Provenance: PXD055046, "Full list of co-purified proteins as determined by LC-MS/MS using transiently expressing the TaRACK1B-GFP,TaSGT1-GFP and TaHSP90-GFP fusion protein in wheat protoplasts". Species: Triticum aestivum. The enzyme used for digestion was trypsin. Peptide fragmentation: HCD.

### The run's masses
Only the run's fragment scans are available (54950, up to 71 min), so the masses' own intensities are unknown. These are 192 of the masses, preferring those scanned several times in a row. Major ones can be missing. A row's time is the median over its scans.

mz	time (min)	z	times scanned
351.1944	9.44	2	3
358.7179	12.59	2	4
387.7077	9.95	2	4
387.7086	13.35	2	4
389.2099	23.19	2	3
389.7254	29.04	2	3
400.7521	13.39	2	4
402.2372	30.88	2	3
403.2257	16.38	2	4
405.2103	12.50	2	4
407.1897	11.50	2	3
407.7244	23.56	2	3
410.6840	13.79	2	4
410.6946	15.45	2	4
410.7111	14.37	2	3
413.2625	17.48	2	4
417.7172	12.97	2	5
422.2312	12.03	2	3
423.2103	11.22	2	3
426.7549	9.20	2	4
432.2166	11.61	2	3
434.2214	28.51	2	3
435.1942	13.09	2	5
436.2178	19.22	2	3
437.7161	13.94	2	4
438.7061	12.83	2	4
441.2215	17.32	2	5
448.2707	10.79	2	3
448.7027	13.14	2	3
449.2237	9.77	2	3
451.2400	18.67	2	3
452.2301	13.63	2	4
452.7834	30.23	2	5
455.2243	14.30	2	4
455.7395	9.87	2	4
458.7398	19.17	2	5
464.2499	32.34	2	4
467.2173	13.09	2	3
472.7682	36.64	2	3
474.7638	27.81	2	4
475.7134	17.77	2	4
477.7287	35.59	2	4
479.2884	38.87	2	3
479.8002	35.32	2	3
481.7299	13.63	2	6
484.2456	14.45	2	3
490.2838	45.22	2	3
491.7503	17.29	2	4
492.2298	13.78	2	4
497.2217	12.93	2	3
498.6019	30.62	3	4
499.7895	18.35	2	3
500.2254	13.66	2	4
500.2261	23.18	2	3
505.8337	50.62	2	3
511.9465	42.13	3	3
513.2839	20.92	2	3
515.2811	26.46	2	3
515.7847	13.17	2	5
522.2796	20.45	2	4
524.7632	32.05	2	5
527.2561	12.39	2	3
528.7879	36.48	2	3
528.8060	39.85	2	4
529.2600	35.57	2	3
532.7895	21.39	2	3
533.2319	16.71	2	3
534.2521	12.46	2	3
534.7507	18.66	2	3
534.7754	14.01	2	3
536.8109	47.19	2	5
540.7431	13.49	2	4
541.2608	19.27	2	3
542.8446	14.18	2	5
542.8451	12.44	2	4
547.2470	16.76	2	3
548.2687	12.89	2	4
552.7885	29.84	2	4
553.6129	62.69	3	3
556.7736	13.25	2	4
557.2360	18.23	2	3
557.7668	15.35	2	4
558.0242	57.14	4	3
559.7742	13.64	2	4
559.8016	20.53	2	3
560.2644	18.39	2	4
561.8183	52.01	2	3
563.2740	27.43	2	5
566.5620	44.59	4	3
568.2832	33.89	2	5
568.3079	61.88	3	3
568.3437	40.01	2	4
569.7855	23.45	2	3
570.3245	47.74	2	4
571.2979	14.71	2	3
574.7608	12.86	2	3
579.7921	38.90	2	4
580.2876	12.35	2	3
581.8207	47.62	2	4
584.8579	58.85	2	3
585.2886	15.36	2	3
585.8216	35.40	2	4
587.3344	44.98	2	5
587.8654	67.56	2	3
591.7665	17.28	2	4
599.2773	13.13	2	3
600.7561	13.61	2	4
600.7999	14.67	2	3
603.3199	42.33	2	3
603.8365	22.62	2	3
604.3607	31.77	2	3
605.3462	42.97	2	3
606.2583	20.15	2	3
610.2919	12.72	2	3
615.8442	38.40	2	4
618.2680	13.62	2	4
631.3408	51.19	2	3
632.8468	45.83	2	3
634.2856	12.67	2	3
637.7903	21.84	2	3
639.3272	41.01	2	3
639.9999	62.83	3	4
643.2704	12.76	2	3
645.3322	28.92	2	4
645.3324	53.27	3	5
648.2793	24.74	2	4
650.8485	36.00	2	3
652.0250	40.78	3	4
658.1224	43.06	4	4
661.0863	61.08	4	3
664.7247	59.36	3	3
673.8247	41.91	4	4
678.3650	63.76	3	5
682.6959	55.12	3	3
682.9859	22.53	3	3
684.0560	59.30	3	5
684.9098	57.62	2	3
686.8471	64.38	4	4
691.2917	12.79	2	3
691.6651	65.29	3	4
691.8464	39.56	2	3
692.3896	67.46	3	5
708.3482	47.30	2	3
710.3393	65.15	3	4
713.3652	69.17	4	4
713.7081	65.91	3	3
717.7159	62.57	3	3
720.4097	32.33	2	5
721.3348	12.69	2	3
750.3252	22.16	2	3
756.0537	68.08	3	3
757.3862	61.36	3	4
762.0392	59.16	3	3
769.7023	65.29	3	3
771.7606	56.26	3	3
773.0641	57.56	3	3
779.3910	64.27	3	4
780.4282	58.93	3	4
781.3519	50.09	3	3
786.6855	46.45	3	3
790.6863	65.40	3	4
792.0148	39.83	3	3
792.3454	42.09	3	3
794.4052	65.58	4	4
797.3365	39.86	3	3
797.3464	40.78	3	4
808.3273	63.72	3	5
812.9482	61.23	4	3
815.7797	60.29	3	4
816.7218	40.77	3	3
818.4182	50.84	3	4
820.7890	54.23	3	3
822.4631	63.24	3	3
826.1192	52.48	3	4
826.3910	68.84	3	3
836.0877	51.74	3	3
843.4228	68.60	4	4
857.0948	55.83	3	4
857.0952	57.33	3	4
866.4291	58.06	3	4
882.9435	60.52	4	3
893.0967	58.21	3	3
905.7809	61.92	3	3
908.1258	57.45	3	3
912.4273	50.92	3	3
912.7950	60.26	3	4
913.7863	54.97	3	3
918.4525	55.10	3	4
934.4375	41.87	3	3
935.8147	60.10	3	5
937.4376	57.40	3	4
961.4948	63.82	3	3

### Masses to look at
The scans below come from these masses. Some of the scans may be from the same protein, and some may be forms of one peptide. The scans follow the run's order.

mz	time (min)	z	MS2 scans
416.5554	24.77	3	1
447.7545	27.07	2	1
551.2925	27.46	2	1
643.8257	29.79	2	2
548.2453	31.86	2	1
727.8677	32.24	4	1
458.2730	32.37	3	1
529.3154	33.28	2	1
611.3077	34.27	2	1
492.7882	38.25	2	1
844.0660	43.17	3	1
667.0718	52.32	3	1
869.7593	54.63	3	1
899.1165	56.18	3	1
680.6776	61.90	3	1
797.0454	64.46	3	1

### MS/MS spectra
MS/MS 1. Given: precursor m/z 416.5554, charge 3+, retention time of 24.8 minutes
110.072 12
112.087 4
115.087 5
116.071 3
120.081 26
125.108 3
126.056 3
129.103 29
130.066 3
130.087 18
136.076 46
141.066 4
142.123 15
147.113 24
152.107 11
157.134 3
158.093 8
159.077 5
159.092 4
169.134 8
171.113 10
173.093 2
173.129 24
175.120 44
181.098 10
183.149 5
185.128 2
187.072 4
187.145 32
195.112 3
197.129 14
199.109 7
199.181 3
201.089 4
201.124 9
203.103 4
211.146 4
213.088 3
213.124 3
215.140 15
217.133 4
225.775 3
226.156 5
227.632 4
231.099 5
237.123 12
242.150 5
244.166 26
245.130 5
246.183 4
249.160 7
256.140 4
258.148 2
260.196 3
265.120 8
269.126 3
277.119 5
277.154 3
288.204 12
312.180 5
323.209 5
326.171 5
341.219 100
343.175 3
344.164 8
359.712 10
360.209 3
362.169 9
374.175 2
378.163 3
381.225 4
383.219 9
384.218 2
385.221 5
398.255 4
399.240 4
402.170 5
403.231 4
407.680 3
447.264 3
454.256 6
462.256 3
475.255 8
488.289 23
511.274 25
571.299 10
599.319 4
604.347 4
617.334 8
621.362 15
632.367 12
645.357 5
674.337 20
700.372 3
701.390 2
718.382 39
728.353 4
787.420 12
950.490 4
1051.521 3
Peak assignments:
110.072: imm H
112.087: imm R-NH3
136.076: imm Y
158.093: y1-NH3
169.134: a2
175.120: y1
197.129: b2
227.632: y4²⁺
256.140: y5²⁺
312.180: y2
344.164: internal PTY-H2O
362.169: internal PTY
383.219: y3
454.256: y4
475.255: internal PTYL
511.274: y5
674.337: y6
787.420: y7
950.490: y8
1051.521: y9
ID: VPTYLYGAAHR
Match probability: 99%
Also possible: nothing close
Protein: glutamate formimidoyltransferase (CFC21_095483, A0A9R1LQE1)

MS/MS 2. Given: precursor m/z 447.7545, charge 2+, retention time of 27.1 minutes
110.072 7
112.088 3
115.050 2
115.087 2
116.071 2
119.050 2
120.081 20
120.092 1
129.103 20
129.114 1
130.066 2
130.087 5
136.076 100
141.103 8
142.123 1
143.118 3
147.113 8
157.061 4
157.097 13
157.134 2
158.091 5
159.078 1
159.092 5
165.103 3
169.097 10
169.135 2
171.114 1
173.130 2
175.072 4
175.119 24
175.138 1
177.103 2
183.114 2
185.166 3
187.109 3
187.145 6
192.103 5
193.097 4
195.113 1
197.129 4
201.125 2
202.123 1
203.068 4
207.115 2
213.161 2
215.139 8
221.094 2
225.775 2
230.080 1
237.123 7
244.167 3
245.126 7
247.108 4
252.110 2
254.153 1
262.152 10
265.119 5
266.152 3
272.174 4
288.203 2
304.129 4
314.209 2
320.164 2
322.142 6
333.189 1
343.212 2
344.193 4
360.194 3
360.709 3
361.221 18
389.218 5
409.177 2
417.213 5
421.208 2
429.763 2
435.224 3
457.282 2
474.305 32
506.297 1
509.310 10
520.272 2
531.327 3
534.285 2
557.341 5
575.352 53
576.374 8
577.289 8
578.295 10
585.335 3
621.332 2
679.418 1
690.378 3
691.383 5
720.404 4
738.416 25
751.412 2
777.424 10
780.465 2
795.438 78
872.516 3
Peak assignments:
112.088: imm R-NH3
129.103: a2
129.114: imm R
136.076: imm Y
157.097: b2
158.091: y1-NH3
169.097: internal VS-H2O
175.119: y1
185.166: internal LV-CO
187.109: internal VS
187.145: internal TL-CO
193.097: internal GY-CO
197.129: internal TL-H2O
213.161: internal LV
215.139: internal TL
221.094: internal GY
237.123: internal YT-CO
245.126: y2-NH3
247.108: internal YT-H2O
262.152: y2
265.119: internal YT
304.129: internal GYT-H2O
314.209: internal TLV
320.164: b3
322.142: internal GYT
343.212: y3-H2O
344.193: y3-NH3
360.709: y6-H2O²⁺
361.221: y3
389.218: y7-H2O²⁺
421.208: b4
435.224: internal GYTL
457.282: y4-NH3
474.305: y4
557.341: y5-H2O
575.352: y5
738.416: y6
777.424: y7-H2O
795.438: y7
ID: VGYTLVSR
Match probability: 99%
Also possible: nothing close
Protein: glutamate formimidoyltransferase (CFC21_095483, A0A9R1LQE1)

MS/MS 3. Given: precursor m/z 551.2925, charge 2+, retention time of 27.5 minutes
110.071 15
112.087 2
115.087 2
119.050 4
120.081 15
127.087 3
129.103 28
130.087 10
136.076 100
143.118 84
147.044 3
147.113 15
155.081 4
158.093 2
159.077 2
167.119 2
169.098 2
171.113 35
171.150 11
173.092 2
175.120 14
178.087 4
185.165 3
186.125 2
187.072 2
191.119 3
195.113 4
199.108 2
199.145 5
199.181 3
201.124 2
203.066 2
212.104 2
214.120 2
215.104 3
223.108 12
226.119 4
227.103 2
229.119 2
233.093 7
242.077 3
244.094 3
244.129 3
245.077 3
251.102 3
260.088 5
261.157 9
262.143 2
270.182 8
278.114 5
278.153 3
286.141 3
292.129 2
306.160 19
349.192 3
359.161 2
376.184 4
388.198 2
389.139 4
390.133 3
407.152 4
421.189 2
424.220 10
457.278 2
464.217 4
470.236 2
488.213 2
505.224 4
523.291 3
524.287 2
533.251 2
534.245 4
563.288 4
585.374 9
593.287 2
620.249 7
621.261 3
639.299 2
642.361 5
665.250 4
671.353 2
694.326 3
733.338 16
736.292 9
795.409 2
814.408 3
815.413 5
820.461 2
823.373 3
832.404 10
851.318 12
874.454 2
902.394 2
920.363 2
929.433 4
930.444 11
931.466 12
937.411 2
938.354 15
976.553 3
Peak assignments:
129.103: y1-H2O
130.087: y1-NH3
143.118: a2
147.113: y1
171.113: b2
244.129: y2-H2O
262.143: y2
270.182: b3
359.161: y3-NH3
376.184: y3
620.249: y5
733.338: y6
814.408: y7-H2O
832.404: y7
931.466: y8
ID: LGVVIEDNDK
Match probability: 98%
Also possible: nothing close
Protein: Uncharacterized protein (LOC123150056, A0A3B6RC81)

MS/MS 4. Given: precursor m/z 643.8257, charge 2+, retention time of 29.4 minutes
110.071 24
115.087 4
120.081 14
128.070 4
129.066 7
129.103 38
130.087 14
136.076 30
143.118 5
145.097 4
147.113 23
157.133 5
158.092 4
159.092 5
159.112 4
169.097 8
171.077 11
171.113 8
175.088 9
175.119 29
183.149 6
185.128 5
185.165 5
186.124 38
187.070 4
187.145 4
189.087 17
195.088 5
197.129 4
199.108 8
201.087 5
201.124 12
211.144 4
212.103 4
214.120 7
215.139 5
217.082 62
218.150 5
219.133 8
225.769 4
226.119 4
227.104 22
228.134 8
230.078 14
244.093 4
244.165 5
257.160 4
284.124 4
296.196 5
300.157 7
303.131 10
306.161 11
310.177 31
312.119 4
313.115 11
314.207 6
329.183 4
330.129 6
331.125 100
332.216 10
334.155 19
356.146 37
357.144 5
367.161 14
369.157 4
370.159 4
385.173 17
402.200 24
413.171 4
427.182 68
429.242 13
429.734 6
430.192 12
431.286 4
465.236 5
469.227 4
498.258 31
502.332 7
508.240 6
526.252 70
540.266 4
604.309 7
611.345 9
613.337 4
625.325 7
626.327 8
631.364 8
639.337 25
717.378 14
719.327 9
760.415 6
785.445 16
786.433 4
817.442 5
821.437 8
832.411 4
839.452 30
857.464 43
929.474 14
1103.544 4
Peak assignments:
143.118: a2
158.092: y1-NH3
171.113: b2
175.119: y1
228.134: b3
465.236: y9²⁺
604.309: y6
719.327: y7
832.411: y8
929.474: y9
ID: LGGEPLDGDSVAR at M+1
Match probability: 80%
Also possible: nothing close
Protein: tRNA-dihydrouridine(47) synthase [NAD(P)(+)] (CAMPLR22A2D_LOCUS91, A0A9R1JCY1), if the peptide is right

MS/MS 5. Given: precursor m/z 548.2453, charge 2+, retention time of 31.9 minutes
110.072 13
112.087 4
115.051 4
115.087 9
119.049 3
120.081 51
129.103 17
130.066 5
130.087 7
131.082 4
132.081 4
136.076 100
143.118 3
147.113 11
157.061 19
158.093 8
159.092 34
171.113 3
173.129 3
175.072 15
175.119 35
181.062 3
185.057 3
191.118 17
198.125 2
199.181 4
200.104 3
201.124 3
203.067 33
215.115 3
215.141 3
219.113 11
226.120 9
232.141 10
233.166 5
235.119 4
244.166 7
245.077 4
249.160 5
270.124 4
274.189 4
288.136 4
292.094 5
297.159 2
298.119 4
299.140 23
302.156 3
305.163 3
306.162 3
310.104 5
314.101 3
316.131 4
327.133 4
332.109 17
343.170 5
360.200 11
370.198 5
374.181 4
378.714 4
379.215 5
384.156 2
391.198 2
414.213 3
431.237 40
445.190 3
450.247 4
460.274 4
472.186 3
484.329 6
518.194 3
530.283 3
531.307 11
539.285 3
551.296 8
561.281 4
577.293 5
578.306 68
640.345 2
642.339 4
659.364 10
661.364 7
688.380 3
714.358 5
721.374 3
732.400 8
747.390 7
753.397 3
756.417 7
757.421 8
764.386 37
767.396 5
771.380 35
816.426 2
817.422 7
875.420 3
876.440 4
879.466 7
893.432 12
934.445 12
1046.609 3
Peak assignments:
112.087: imm R-NH3
120.081: imm F
158.093: y1-NH3
159.092: imm W
175.072: a2
175.119: y1
185.057: b2-H2O
191.118: internal FA-CO
200.104: internal AQ
203.067: b2
215.115: y2-NH3
219.113: internal FA
232.141: y2
245.077: internal DE
288.136: internal EW-CO
298.119: internal EW-H2O
314.101: b3-H2O
316.131: internal EW
332.109: b3
343.170: y3-NH3
360.200: y3
374.181: y6-NH3²⁺
414.213: y4-NH3
431.237: y4
518.194: b4
561.281: y5-NH3
578.306: y5
764.386: y6
875.420: y7-H2O
893.432: y7
ID: SDEWFAQGR
Match probability: 99%
Also possible: nothing close
Protein: AB hydrolase-1 domain-containing protein (LOC123080287, A0A3B6GZE9)

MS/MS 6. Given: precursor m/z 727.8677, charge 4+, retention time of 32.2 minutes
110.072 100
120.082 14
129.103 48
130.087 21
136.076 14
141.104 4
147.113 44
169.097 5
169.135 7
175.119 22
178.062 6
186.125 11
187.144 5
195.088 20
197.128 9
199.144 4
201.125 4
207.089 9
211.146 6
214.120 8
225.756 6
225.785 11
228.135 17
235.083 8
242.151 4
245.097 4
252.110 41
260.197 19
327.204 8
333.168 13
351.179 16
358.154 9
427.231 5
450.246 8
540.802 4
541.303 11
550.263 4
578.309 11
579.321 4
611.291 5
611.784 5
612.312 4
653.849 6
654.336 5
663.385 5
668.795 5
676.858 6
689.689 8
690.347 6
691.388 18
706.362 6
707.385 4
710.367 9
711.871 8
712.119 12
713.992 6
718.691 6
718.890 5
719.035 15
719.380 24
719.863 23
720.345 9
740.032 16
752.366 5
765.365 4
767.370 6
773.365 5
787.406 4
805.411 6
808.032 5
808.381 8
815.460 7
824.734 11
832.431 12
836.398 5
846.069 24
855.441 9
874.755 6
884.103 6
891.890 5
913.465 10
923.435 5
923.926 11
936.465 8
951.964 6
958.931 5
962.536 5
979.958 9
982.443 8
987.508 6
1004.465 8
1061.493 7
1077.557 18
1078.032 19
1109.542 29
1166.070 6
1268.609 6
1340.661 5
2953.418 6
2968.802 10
Peak assignments:
110.072: imm H
129.103: y1-H2O
130.087: y1-NH3
147.113: y1
187.144: y3²⁺
235.083: b2-NH3
252.110: b2
260.197: y2
327.204: internal VVQ
333.168: b3-H2O
351.179: b3
450.246: b4
578.309: b5
691.388: b6
711.871: prec-CH4SO⁴⁺
712.119: prec-CH4SO⁴⁺+i
740.032: y20³⁺
846.069: b23³⁺
951.964: y17²⁺
987.508: y18²⁺
1109.542: y20²⁺
1166.070: y21²⁺
1268.609: b23²⁺
ID: HNVVQLPM(+15.99)AGHHAQEDRGEELGNIIK
Match probability: 90%
Also possible: nothing close
Protein: AB hydrolase-1 domain-containing protein (LOC123080287, A0A3B6GZE9)

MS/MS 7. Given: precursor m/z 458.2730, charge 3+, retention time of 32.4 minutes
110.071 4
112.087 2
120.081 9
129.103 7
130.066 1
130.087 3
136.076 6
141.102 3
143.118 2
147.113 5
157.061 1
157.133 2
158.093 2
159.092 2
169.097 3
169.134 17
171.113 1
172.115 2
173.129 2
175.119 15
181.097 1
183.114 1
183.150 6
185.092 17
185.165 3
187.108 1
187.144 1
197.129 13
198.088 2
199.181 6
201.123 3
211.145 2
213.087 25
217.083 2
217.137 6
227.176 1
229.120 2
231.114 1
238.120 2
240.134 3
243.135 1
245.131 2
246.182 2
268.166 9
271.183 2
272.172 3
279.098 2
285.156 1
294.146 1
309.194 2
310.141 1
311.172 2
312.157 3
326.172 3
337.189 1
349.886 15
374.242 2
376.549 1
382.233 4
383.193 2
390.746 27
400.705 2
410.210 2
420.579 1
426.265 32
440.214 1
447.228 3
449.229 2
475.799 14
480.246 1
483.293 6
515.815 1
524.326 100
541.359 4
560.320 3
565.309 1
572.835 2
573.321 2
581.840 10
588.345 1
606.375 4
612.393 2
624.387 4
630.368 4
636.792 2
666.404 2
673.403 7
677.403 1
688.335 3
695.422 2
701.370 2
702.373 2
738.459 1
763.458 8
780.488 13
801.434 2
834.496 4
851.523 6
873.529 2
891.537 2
Peak assignments:
112.087: imm R-NH3
141.102: internal AP-CO
143.118: internal VA-CO
158.093: y1-NH3
169.097: internal AP
169.134: internal PV-CO
171.113: internal VA
175.119: y1
183.150: a2
185.092: internal PD-CO
197.129: internal PV
211.145: b2
213.087: internal PD
240.134: internal APA
268.166: internal PVA
271.183: y4²⁺
310.141: internal PDP
311.172: internal APAA
312.157: internal DPV
326.172: b3
337.189: internal PAAP
349.886: y10³⁺
382.233: y7-NH3²⁺
383.193: internal DPVA
390.746: y7²⁺
420.579: y12³⁺
426.265: y8²⁺
475.799: y9²⁺
480.246: internal PDPVA
515.815: y10-NH3²⁺
524.326: y10²⁺
541.359: y4
572.835: y11-H2O²⁺
573.321: y11-NH3²⁺
581.840: y11²⁺
606.375: internal PAAPLR
612.393: y5
630.368: y12²⁺
666.404: y6-NH3
763.458: y7-NH3
780.488: y7
834.496: y8-NH3
851.523: y8
ID: LPDPVAPAAPLRR
Match probability: 99%
Also possible: nothing close
Protein: glutamate formimidoyltransferase (CFC21_095483, A0A9R1LQE1)

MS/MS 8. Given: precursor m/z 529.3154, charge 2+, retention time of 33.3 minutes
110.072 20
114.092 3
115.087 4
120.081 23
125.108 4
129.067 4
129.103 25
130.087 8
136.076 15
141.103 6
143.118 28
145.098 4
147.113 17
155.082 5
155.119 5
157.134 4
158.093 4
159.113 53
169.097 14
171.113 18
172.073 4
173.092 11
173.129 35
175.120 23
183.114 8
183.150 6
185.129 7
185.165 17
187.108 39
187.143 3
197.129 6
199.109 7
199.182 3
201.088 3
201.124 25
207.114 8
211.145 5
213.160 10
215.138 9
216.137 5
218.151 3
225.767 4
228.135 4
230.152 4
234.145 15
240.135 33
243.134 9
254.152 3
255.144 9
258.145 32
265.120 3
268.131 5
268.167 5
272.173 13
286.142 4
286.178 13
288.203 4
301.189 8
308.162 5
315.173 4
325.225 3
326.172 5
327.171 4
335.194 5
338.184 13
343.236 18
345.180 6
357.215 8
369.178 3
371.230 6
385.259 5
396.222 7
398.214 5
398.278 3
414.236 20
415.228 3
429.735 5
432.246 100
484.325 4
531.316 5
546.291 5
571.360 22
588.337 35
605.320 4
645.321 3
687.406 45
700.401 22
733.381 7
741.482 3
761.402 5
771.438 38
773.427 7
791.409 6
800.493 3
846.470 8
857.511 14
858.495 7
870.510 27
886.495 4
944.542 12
Peak assignments:
129.103: y1-H2O
130.087: y1-NH3
147.113: y1
173.129: a2
183.114: b2-H2O
201.124: b2
216.137: y2-H2O
230.152: a3
234.145: y2
240.135: b3-H2O
254.152: internal GVP
258.145: b3
268.131: internal PTS-H2O
286.142: internal PTS
335.194: y3
343.236: a4
357.215: internal SGIV
371.230: b4
414.236: y4-H2O
432.246: y4
531.316: y5
588.337: y6
687.406: y7
800.493: y8
857.511: y9
944.542: y10
ID: LSGIVGVPTSK
Match probability: 99%
Also possible: nothing close
Protein: ribose-5-phosphate isomerase (A0A3B6NK64)

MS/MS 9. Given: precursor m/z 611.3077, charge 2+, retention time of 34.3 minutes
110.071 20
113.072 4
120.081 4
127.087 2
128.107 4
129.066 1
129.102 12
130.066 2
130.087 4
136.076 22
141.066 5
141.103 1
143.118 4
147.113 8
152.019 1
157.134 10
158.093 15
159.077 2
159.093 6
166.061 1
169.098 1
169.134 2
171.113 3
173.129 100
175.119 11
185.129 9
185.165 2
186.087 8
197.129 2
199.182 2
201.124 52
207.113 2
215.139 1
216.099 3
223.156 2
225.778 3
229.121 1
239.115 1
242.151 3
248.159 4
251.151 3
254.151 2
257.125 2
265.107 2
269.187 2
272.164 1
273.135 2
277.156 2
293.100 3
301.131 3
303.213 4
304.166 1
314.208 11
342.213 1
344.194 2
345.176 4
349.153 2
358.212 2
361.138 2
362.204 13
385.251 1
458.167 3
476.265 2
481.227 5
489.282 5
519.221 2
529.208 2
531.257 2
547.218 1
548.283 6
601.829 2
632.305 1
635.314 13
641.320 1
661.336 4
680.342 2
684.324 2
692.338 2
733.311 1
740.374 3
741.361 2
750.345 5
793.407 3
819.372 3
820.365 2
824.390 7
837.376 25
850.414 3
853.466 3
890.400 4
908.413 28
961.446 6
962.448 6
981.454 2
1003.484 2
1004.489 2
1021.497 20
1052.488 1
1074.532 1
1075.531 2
Peak assignments:
129.102: y1-H2O
130.087: y1-NH3
141.066: internal AS-H2O
147.113: y1
157.134: internal LA-CO
159.077: internal AS
159.093: imm W
173.129: a2
185.129: internal LA
201.124: b2
216.099: internal NT
248.159: y2
254.151: internal LAS-H2O
272.164: internal LAS
273.135: internal WN-CO
301.131: internal WN
314.208: b3
344.194: y3-H2O
345.176: y3-NH3
361.138: internal ASDS
362.204: y3
531.257: y4-NH3
548.283: y4
635.314: y5
733.311: y6-NH3
750.345: y6
819.372: y7-H2O
837.376: y7
890.400: y8-H2O
908.413: y8
1003.484: y9-H2O
1004.489: y9-H2O+i
1021.497: y9
ID: SILASDSWNTK
Match probability: 99%
Also possible: nothing close
Protein: AB hydrolase-1 domain-containing protein (LOC123080287, A0A3B6GZE9)
Apparently also in the isolation window: AVAMSATDGLMR [z=2] - b2 171.113, y1 175.119, b3 242.151, y4 476.265, b7 632.305, y6 692.338, y8 850.414, y9 981.454, y10 1052.488

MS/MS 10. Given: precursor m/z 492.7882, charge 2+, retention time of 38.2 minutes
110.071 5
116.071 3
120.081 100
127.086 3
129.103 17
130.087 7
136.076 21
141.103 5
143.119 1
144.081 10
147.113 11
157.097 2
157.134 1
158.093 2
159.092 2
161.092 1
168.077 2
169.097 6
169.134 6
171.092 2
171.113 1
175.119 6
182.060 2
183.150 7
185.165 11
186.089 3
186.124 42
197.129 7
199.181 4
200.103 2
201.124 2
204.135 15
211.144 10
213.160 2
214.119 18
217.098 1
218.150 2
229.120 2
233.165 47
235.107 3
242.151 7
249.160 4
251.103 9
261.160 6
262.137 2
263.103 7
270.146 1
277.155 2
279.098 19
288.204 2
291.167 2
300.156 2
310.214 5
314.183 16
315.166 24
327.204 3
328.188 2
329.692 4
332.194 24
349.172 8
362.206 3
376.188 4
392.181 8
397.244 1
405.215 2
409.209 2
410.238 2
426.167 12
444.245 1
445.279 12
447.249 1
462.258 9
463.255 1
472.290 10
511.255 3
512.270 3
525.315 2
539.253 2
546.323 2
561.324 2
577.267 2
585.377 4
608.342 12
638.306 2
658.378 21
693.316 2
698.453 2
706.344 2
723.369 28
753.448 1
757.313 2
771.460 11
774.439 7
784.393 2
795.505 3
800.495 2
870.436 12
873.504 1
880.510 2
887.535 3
Peak assignments:
129.103: y1-H2O
130.087: y1-NH3
147.113: y1
186.124: a2
214.119: b2
262.137: y2
327.204: b3
329.692: y6²⁺
349.172: y3
444.245: y4-H2O
462.258: y4
561.324: y5
658.378: y6
753.448: y7-H2O
771.460: y7
ID: NVLPVLSDK
Match probability: 98%
Also possible: nothing close
Protein: AB hydrolase-1 domain-containing protein (LOC123080287, A0A3B6GZE9)

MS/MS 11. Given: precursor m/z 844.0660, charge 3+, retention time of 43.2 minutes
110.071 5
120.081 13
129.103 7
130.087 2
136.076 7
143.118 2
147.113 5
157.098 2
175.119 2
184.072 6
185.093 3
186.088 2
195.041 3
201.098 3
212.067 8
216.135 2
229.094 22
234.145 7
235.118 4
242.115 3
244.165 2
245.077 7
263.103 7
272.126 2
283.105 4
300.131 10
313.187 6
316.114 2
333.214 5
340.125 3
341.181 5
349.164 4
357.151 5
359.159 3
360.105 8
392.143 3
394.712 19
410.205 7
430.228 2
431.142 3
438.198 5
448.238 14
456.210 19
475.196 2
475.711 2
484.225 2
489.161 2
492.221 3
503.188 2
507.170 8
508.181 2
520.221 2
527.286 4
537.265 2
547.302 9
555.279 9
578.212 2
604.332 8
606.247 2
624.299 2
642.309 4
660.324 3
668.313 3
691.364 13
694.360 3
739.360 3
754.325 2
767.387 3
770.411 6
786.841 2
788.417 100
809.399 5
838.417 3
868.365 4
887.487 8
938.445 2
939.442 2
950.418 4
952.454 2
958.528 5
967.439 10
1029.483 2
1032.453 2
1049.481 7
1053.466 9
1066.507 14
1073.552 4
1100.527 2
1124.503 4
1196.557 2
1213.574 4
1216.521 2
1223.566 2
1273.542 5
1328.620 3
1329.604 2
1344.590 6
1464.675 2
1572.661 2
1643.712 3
Peak assignments:
110.071: imm H
120.081: imm F
129.103: y1-H2O
130.087: y1-NH3
136.076: imm Y
147.113: y1
157.098: internal GV
185.093: internal PS
186.088: internal NA
201.098: a2
212.067: b2-NH3
216.135: y2-H2O
229.094: b2
234.145: y2
235.118: internal PH
242.115: internal PSG
245.077: internal DE
263.103: internal FD
272.126: internal GVD
283.105: b3-NH3
300.131: b3
313.187: internal NVV
316.114: internal EDA
333.214: y3
340.125: b4-NH3
341.181: internal VPSG
349.164: internal PHN
357.151: b4
359.159: internal SGVD
360.105: internal DED
392.143: internal FDE
394.712: y8²⁺
430.228: y4-H2O
431.142: internal DEDA
448.238: y4
456.210: internal PSGVD
475.711: b9-NH3²⁺
484.225: b9²⁺
492.221: a5
503.188: b5-NH3
507.170: internal FDED
520.221: b5
547.302: internal PHNVV
555.279: internal PSGVDV
604.332: y6
691.364: y7
754.325: b7
770.411: y8-H2O
786.841: b14²⁺
788.417: y8
868.365: b8
887.487: y9
939.442: a9
950.418: b9-NH3
958.528: y10
967.439: b9
1049.481: b10-NH3
1066.507: b10
1073.552: y11
1196.557: b11-NH3
1213.574: b11
1328.620: b12
1464.675: y14
1572.661: b14
1643.712: b15
ID: NNAGYPHNVVFDEDAVPSGVDVSK
Match probability: 99%
Also possible: nothing close
Protein: Plastocyanin (CFC21_094933, A0A9R1LPD6)

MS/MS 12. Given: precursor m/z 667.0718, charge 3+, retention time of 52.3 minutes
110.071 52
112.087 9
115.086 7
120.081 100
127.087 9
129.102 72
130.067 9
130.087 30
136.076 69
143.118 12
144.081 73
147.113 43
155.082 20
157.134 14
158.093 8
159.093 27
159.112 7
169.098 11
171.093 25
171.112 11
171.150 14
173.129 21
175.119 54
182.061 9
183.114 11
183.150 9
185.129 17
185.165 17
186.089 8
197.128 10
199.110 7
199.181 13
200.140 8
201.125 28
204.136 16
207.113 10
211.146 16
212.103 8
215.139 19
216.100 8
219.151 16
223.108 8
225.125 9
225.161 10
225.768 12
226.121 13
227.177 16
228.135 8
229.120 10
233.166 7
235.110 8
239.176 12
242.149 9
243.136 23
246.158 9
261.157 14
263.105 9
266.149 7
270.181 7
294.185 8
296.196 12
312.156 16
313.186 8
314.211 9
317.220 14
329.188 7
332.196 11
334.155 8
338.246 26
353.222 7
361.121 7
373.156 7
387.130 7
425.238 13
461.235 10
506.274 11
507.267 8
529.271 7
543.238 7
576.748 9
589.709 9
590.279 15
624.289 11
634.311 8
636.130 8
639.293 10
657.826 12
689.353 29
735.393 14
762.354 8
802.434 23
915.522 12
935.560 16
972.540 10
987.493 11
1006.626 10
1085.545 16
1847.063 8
Peak assignments: none made
ID: unidentified

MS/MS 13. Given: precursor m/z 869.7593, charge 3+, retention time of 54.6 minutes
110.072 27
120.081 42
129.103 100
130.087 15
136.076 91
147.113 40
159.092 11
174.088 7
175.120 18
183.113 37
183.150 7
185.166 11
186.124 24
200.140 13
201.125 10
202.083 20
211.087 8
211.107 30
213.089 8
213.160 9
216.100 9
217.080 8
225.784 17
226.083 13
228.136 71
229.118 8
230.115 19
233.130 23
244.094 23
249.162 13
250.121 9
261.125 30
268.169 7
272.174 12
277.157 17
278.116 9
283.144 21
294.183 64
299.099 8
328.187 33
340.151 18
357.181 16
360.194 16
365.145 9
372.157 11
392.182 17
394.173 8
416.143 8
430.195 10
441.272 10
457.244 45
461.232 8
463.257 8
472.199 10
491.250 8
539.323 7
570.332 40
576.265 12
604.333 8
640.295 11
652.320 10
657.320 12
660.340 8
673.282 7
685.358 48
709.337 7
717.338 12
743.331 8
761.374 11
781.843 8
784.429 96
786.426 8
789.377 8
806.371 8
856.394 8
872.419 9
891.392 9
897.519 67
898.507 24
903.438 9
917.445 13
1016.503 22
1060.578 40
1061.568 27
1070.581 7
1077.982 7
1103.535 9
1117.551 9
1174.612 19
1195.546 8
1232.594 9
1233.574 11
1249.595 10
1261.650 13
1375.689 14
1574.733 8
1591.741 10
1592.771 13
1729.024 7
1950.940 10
Peak assignments:
120.081: imm F
129.103: y1-H2O
130.087: y1-NH3
136.076: imm Y
147.113: y1
174.088: internal NS-CO
183.113: internal VT-H2O
185.166: internal IV-CO
186.124: internal GK
200.140: a2
201.125: internal VT
202.083: internal NS
211.107: b2-NH3
213.160: internal IV
216.100: internal NE-CO
217.080: internal TD
226.083: internal NE-H2O
228.136: b2
229.118: internal DL
233.130: internal PY-CO
244.094: internal NE
250.121: internal NY-CO
261.125: internal PY
277.157: y2-NH3
278.116: internal NY
294.183: y2
328.187: internal IVD
340.151: b3-NH3
357.181: b3
360.194: internal PYV
365.145: internal SNY
392.182: internal DLY
416.143: internal NEDG
430.195: internal EDGK
441.272: internal IVDL
457.244: y3
472.199: b4
491.250: internal YIVD
570.332: y4
576.265: internal PYVTD
640.295: b6-NH3
657.320: b6
685.358: y5
717.338: b13²⁺
784.429: y6
897.519: y7
903.438: b16-H2O²⁺
917.445: b8
1016.503: b9
1060.578: y8
1117.551: b10
1174.612: y9
1232.594: b11
1261.650: y10
1375.689: y11
1574.733: y13-NH3
1591.741: y13
1950.940: y16
ID: LNEDGKPYVTDNSNYIVDLYFK
Match probability: 99%
Also possible: nothing close
Protein: ribose-5-phosphate isomerase (A0A3B6NK64)

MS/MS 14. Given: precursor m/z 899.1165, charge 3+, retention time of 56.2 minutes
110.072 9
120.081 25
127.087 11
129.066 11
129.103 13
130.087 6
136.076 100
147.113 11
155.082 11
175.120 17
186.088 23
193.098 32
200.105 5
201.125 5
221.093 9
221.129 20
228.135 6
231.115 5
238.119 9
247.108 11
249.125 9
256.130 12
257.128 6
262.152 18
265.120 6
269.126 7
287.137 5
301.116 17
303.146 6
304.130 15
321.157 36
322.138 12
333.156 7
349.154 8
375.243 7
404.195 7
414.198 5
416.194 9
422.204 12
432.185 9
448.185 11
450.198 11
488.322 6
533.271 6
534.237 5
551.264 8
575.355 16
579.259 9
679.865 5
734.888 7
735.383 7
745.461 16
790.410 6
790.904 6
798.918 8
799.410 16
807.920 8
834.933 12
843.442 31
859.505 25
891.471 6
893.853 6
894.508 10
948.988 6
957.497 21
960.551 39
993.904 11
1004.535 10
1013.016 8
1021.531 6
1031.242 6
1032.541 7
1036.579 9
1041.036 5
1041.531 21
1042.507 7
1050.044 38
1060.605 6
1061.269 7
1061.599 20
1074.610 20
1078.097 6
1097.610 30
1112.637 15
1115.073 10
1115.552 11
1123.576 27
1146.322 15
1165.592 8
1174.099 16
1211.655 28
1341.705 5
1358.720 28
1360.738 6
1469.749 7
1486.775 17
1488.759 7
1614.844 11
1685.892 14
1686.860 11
Peak assignments:
110.072: imm H
120.081: imm F
129.066: b2
136.076: imm Y
175.120: y1
186.088: b3
193.098: internal GY-CO
200.105: internal AQ
201.125: internal LS
221.093: internal GY
221.129: internal TF-CO
231.115: internal TF-H2O
247.108: internal YT-H2O
249.125: internal TF
262.152: y2
265.120: internal YT
301.116: internal GQD
304.130: internal GYT-H2O
321.157: a4
322.138: internal GYT
333.156: internal FGQ
349.154: b4
404.195: internal QQF
414.198: internal GQDI
422.204: a5
432.185: b5-H2O
448.185: internal FGQD
450.198: b5
488.322: y4
575.355: y5
579.259: b6-H2O
679.865: y12²⁺
734.888: y13-H2O²⁺
735.383: y13-NH3²⁺
745.461: y7
798.918: y14-H2O²⁺
799.410: y14-NH3²⁺
807.920: y14²⁺
834.933: y15-NH3²⁺
843.442: y15²⁺
859.505: y8
891.471: y16-NH3²⁺
948.988: y17-NH3²⁺
957.497: y17²⁺
960.551: y9
1013.016: y18-NH3²⁺
1021.531: y18²⁺
1041.036: y19-H2O²⁺
1041.531: y19-NH3²⁺
1050.044: y19²⁺
1097.610: y10
1115.073: y20-NH3²⁺
1123.576: y20²⁺
1165.592: y21-NH3²⁺
1174.099: y21²⁺
1211.655: y11
1341.705: y12-NH3
1358.720: y12
1469.749: y13-NH3
1486.775: y13
1614.844: y14
1685.892: y15
ID: GAGYTFGQDIAQQFNHTNGLSLISR
Match probability: 99%
Also possible: nothing close
Protein: Serine/threonine-protein phosphatase (LOC123144383, W5GEB7)

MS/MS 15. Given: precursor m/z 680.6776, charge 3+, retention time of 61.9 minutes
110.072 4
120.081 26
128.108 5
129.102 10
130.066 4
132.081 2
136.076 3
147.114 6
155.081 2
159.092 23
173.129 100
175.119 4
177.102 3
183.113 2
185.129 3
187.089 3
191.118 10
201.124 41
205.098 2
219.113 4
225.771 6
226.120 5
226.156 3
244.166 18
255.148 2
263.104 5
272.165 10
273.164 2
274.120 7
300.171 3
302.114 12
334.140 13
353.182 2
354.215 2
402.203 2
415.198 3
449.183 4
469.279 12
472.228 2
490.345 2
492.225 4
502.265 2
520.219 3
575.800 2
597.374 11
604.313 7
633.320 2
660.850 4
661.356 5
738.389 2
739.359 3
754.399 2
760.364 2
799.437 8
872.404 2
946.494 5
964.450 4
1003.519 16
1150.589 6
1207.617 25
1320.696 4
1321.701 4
Peak assignments:
120.081: imm F
129.102: y1-H2O
147.114: y1
159.092: imm W
173.129: a2
177.102: internal GF-CO
183.113: b2-H2O
185.129: internal IA
191.118: internal AF-CO
201.124: b2
205.098: internal GF
219.113: internal AF
226.120: internal PQ
226.156: y2-H2O
244.166: y2
263.104: internal FD
272.165: b3
274.120: internal DW-CO
300.171: internal WL
302.114: internal DW
334.140: internal AFD
354.215: y3-H2O
415.198: internal DWL
449.183: internal FDW
469.279: y4
502.265: y9²⁺
520.219: internal AFDW
575.800: y10²⁺
597.374: y5
604.313: y11²⁺
660.850: y12²⁺
661.356: y12²⁺+i
799.437: y7
946.494: y8
1003.519: y9
1150.589: y10
1207.617: y11
1320.696: y12
1321.701: y12+i
ID: SIAFDWLGFGFSDKPQPK
Match probability: 99%
Also possible: nothing close
Protein: AB hydrolase-1 domain-containing protein (LOC123080287, A0A3B6GZE9)

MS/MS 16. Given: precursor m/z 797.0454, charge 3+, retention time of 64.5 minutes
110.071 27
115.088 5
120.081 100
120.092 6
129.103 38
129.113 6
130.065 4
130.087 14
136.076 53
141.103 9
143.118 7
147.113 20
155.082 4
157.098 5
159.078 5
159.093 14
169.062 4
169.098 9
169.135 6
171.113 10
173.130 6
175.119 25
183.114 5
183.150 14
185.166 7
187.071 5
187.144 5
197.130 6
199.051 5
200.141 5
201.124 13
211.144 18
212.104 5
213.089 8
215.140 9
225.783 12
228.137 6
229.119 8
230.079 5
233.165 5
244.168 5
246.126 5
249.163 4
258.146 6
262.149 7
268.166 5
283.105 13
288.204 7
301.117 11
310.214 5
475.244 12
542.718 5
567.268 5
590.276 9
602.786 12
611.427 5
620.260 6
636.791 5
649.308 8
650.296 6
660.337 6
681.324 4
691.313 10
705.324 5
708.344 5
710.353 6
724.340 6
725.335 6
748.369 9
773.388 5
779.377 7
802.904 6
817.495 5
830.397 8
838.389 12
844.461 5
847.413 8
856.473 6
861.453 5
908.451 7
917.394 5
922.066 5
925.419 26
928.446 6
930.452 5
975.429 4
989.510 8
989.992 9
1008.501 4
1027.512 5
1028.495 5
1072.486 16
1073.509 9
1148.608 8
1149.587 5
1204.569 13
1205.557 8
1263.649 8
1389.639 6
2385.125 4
Peak assignments:
110.071: imm H
120.081: imm F
129.113: imm R
141.103: a2
159.093: imm W
169.098: b2
175.119: y1
475.244: y3
590.276: y4
602.786: b12²⁺
649.308: b6
691.313: y5
724.340: b14-NH3²⁺
748.369: b7
838.389: y6
861.453: b8
925.419: y7
930.452: y16-H2O²⁺
1072.486: y8
1204.569: b12
ID: APDDLHVIGNGDIFSFTDWNR
Match probability: 99%
Also possible: nothing close
Protein: tRNA-dihydrouridine(47) synthase [NAD(P)(+)] (CAMPLR22A2D_LOCUS91, A0A9R1JCY1)

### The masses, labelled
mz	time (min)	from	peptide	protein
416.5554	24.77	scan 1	VPTYLYGAAHR	glutamate formimidoyltransferase (A0A9R1LQE1)
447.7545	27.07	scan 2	VGYTLVSR	glutamate formimidoyltransferase (A0A9R1LQE1)
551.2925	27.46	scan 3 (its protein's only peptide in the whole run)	LGVVIEDNDK	Uncharacterized protein (A0A3B6RC81) (rests on one peptide)
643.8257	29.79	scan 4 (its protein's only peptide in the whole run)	LGGEPLDGDSVAR at M+1 (uncertain)	tRNA-dihydrouridine(47) synthase [NAD(P)(+)] (A0A9R1JCY1), if the peptide is right (rests on one peptide)
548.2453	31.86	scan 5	SDEWFAQGR	AB hydrolase-1 domain-containing protein (A0A3B6GZE9)
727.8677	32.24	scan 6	HNVVQLPM(+15.99)AGHHAQEDRGEELGNIIK	AB hydrolase-1 domain-containing protein (A0A3B6GZE9)
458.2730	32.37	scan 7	LPDPVAPAAPLRR	glutamate formimidoyltransferase (A0A9R1LQE1)
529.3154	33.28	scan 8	LSGIVGVPTSK	ribose-5-phosphate isomerase (A0A3B6NK64)
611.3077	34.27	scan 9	SILASDSWNTK	AB hydrolase-1 domain-containing protein (A0A3B6GZE9)
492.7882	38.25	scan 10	NVLPVLSDK	AB hydrolase-1 domain-containing protein (A0A3B6GZE9)
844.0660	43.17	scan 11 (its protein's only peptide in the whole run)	NNAGYPHNVVFDEDAVPSGVDVSK	Plastocyanin (A0A9R1LPD6) (rests on one peptide)
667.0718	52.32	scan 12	unknown	-
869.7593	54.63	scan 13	LNEDGKPYVTDNSNYIVDLYFK	ribose-5-phosphate isomerase (A0A3B6NK64)
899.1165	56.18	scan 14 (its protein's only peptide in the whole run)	GAGYTFGQDIAQQFNHTNGLSLISR	Serine/threonine-protein phosphatase (W5GEB7) (rests on one peptide)
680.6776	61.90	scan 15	SIAFDWLGFGFSDKPQPK	AB hydrolase-1 domain-containing protein (A0A3B6GZE9)
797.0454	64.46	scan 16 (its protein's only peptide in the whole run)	APDDLHVIGNGDIFSFTDWNR	tRNA-dihydrouridine(47) synthase [NAD(P)(+)] (A0A9R1JCY1) (rests on one peptide)

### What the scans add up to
- Scans 1, 2 and 7: 3 peptides of glutamate formimidoyltransferase (CFC21_095483, A0A9R1LQE1). These scans cover residues 50-70 and 131-141 of its 305 residues.
- Scans 5, 6, 9, 10 and 15: 5 peptides of AB hydrolase-1 domain-containing protein (LOC123080287, A0A3B6GZE9). These scans cover residues 66-74, 138-146, 149-166, 310-320 and 346-371 of its 376 residues.
- Scans 8 and 13: 2 peptides of ribose-5-phosphate isomerase (A0A3B6NK64). These scans cover residues 90-100 and 234-255 of its 300 residues.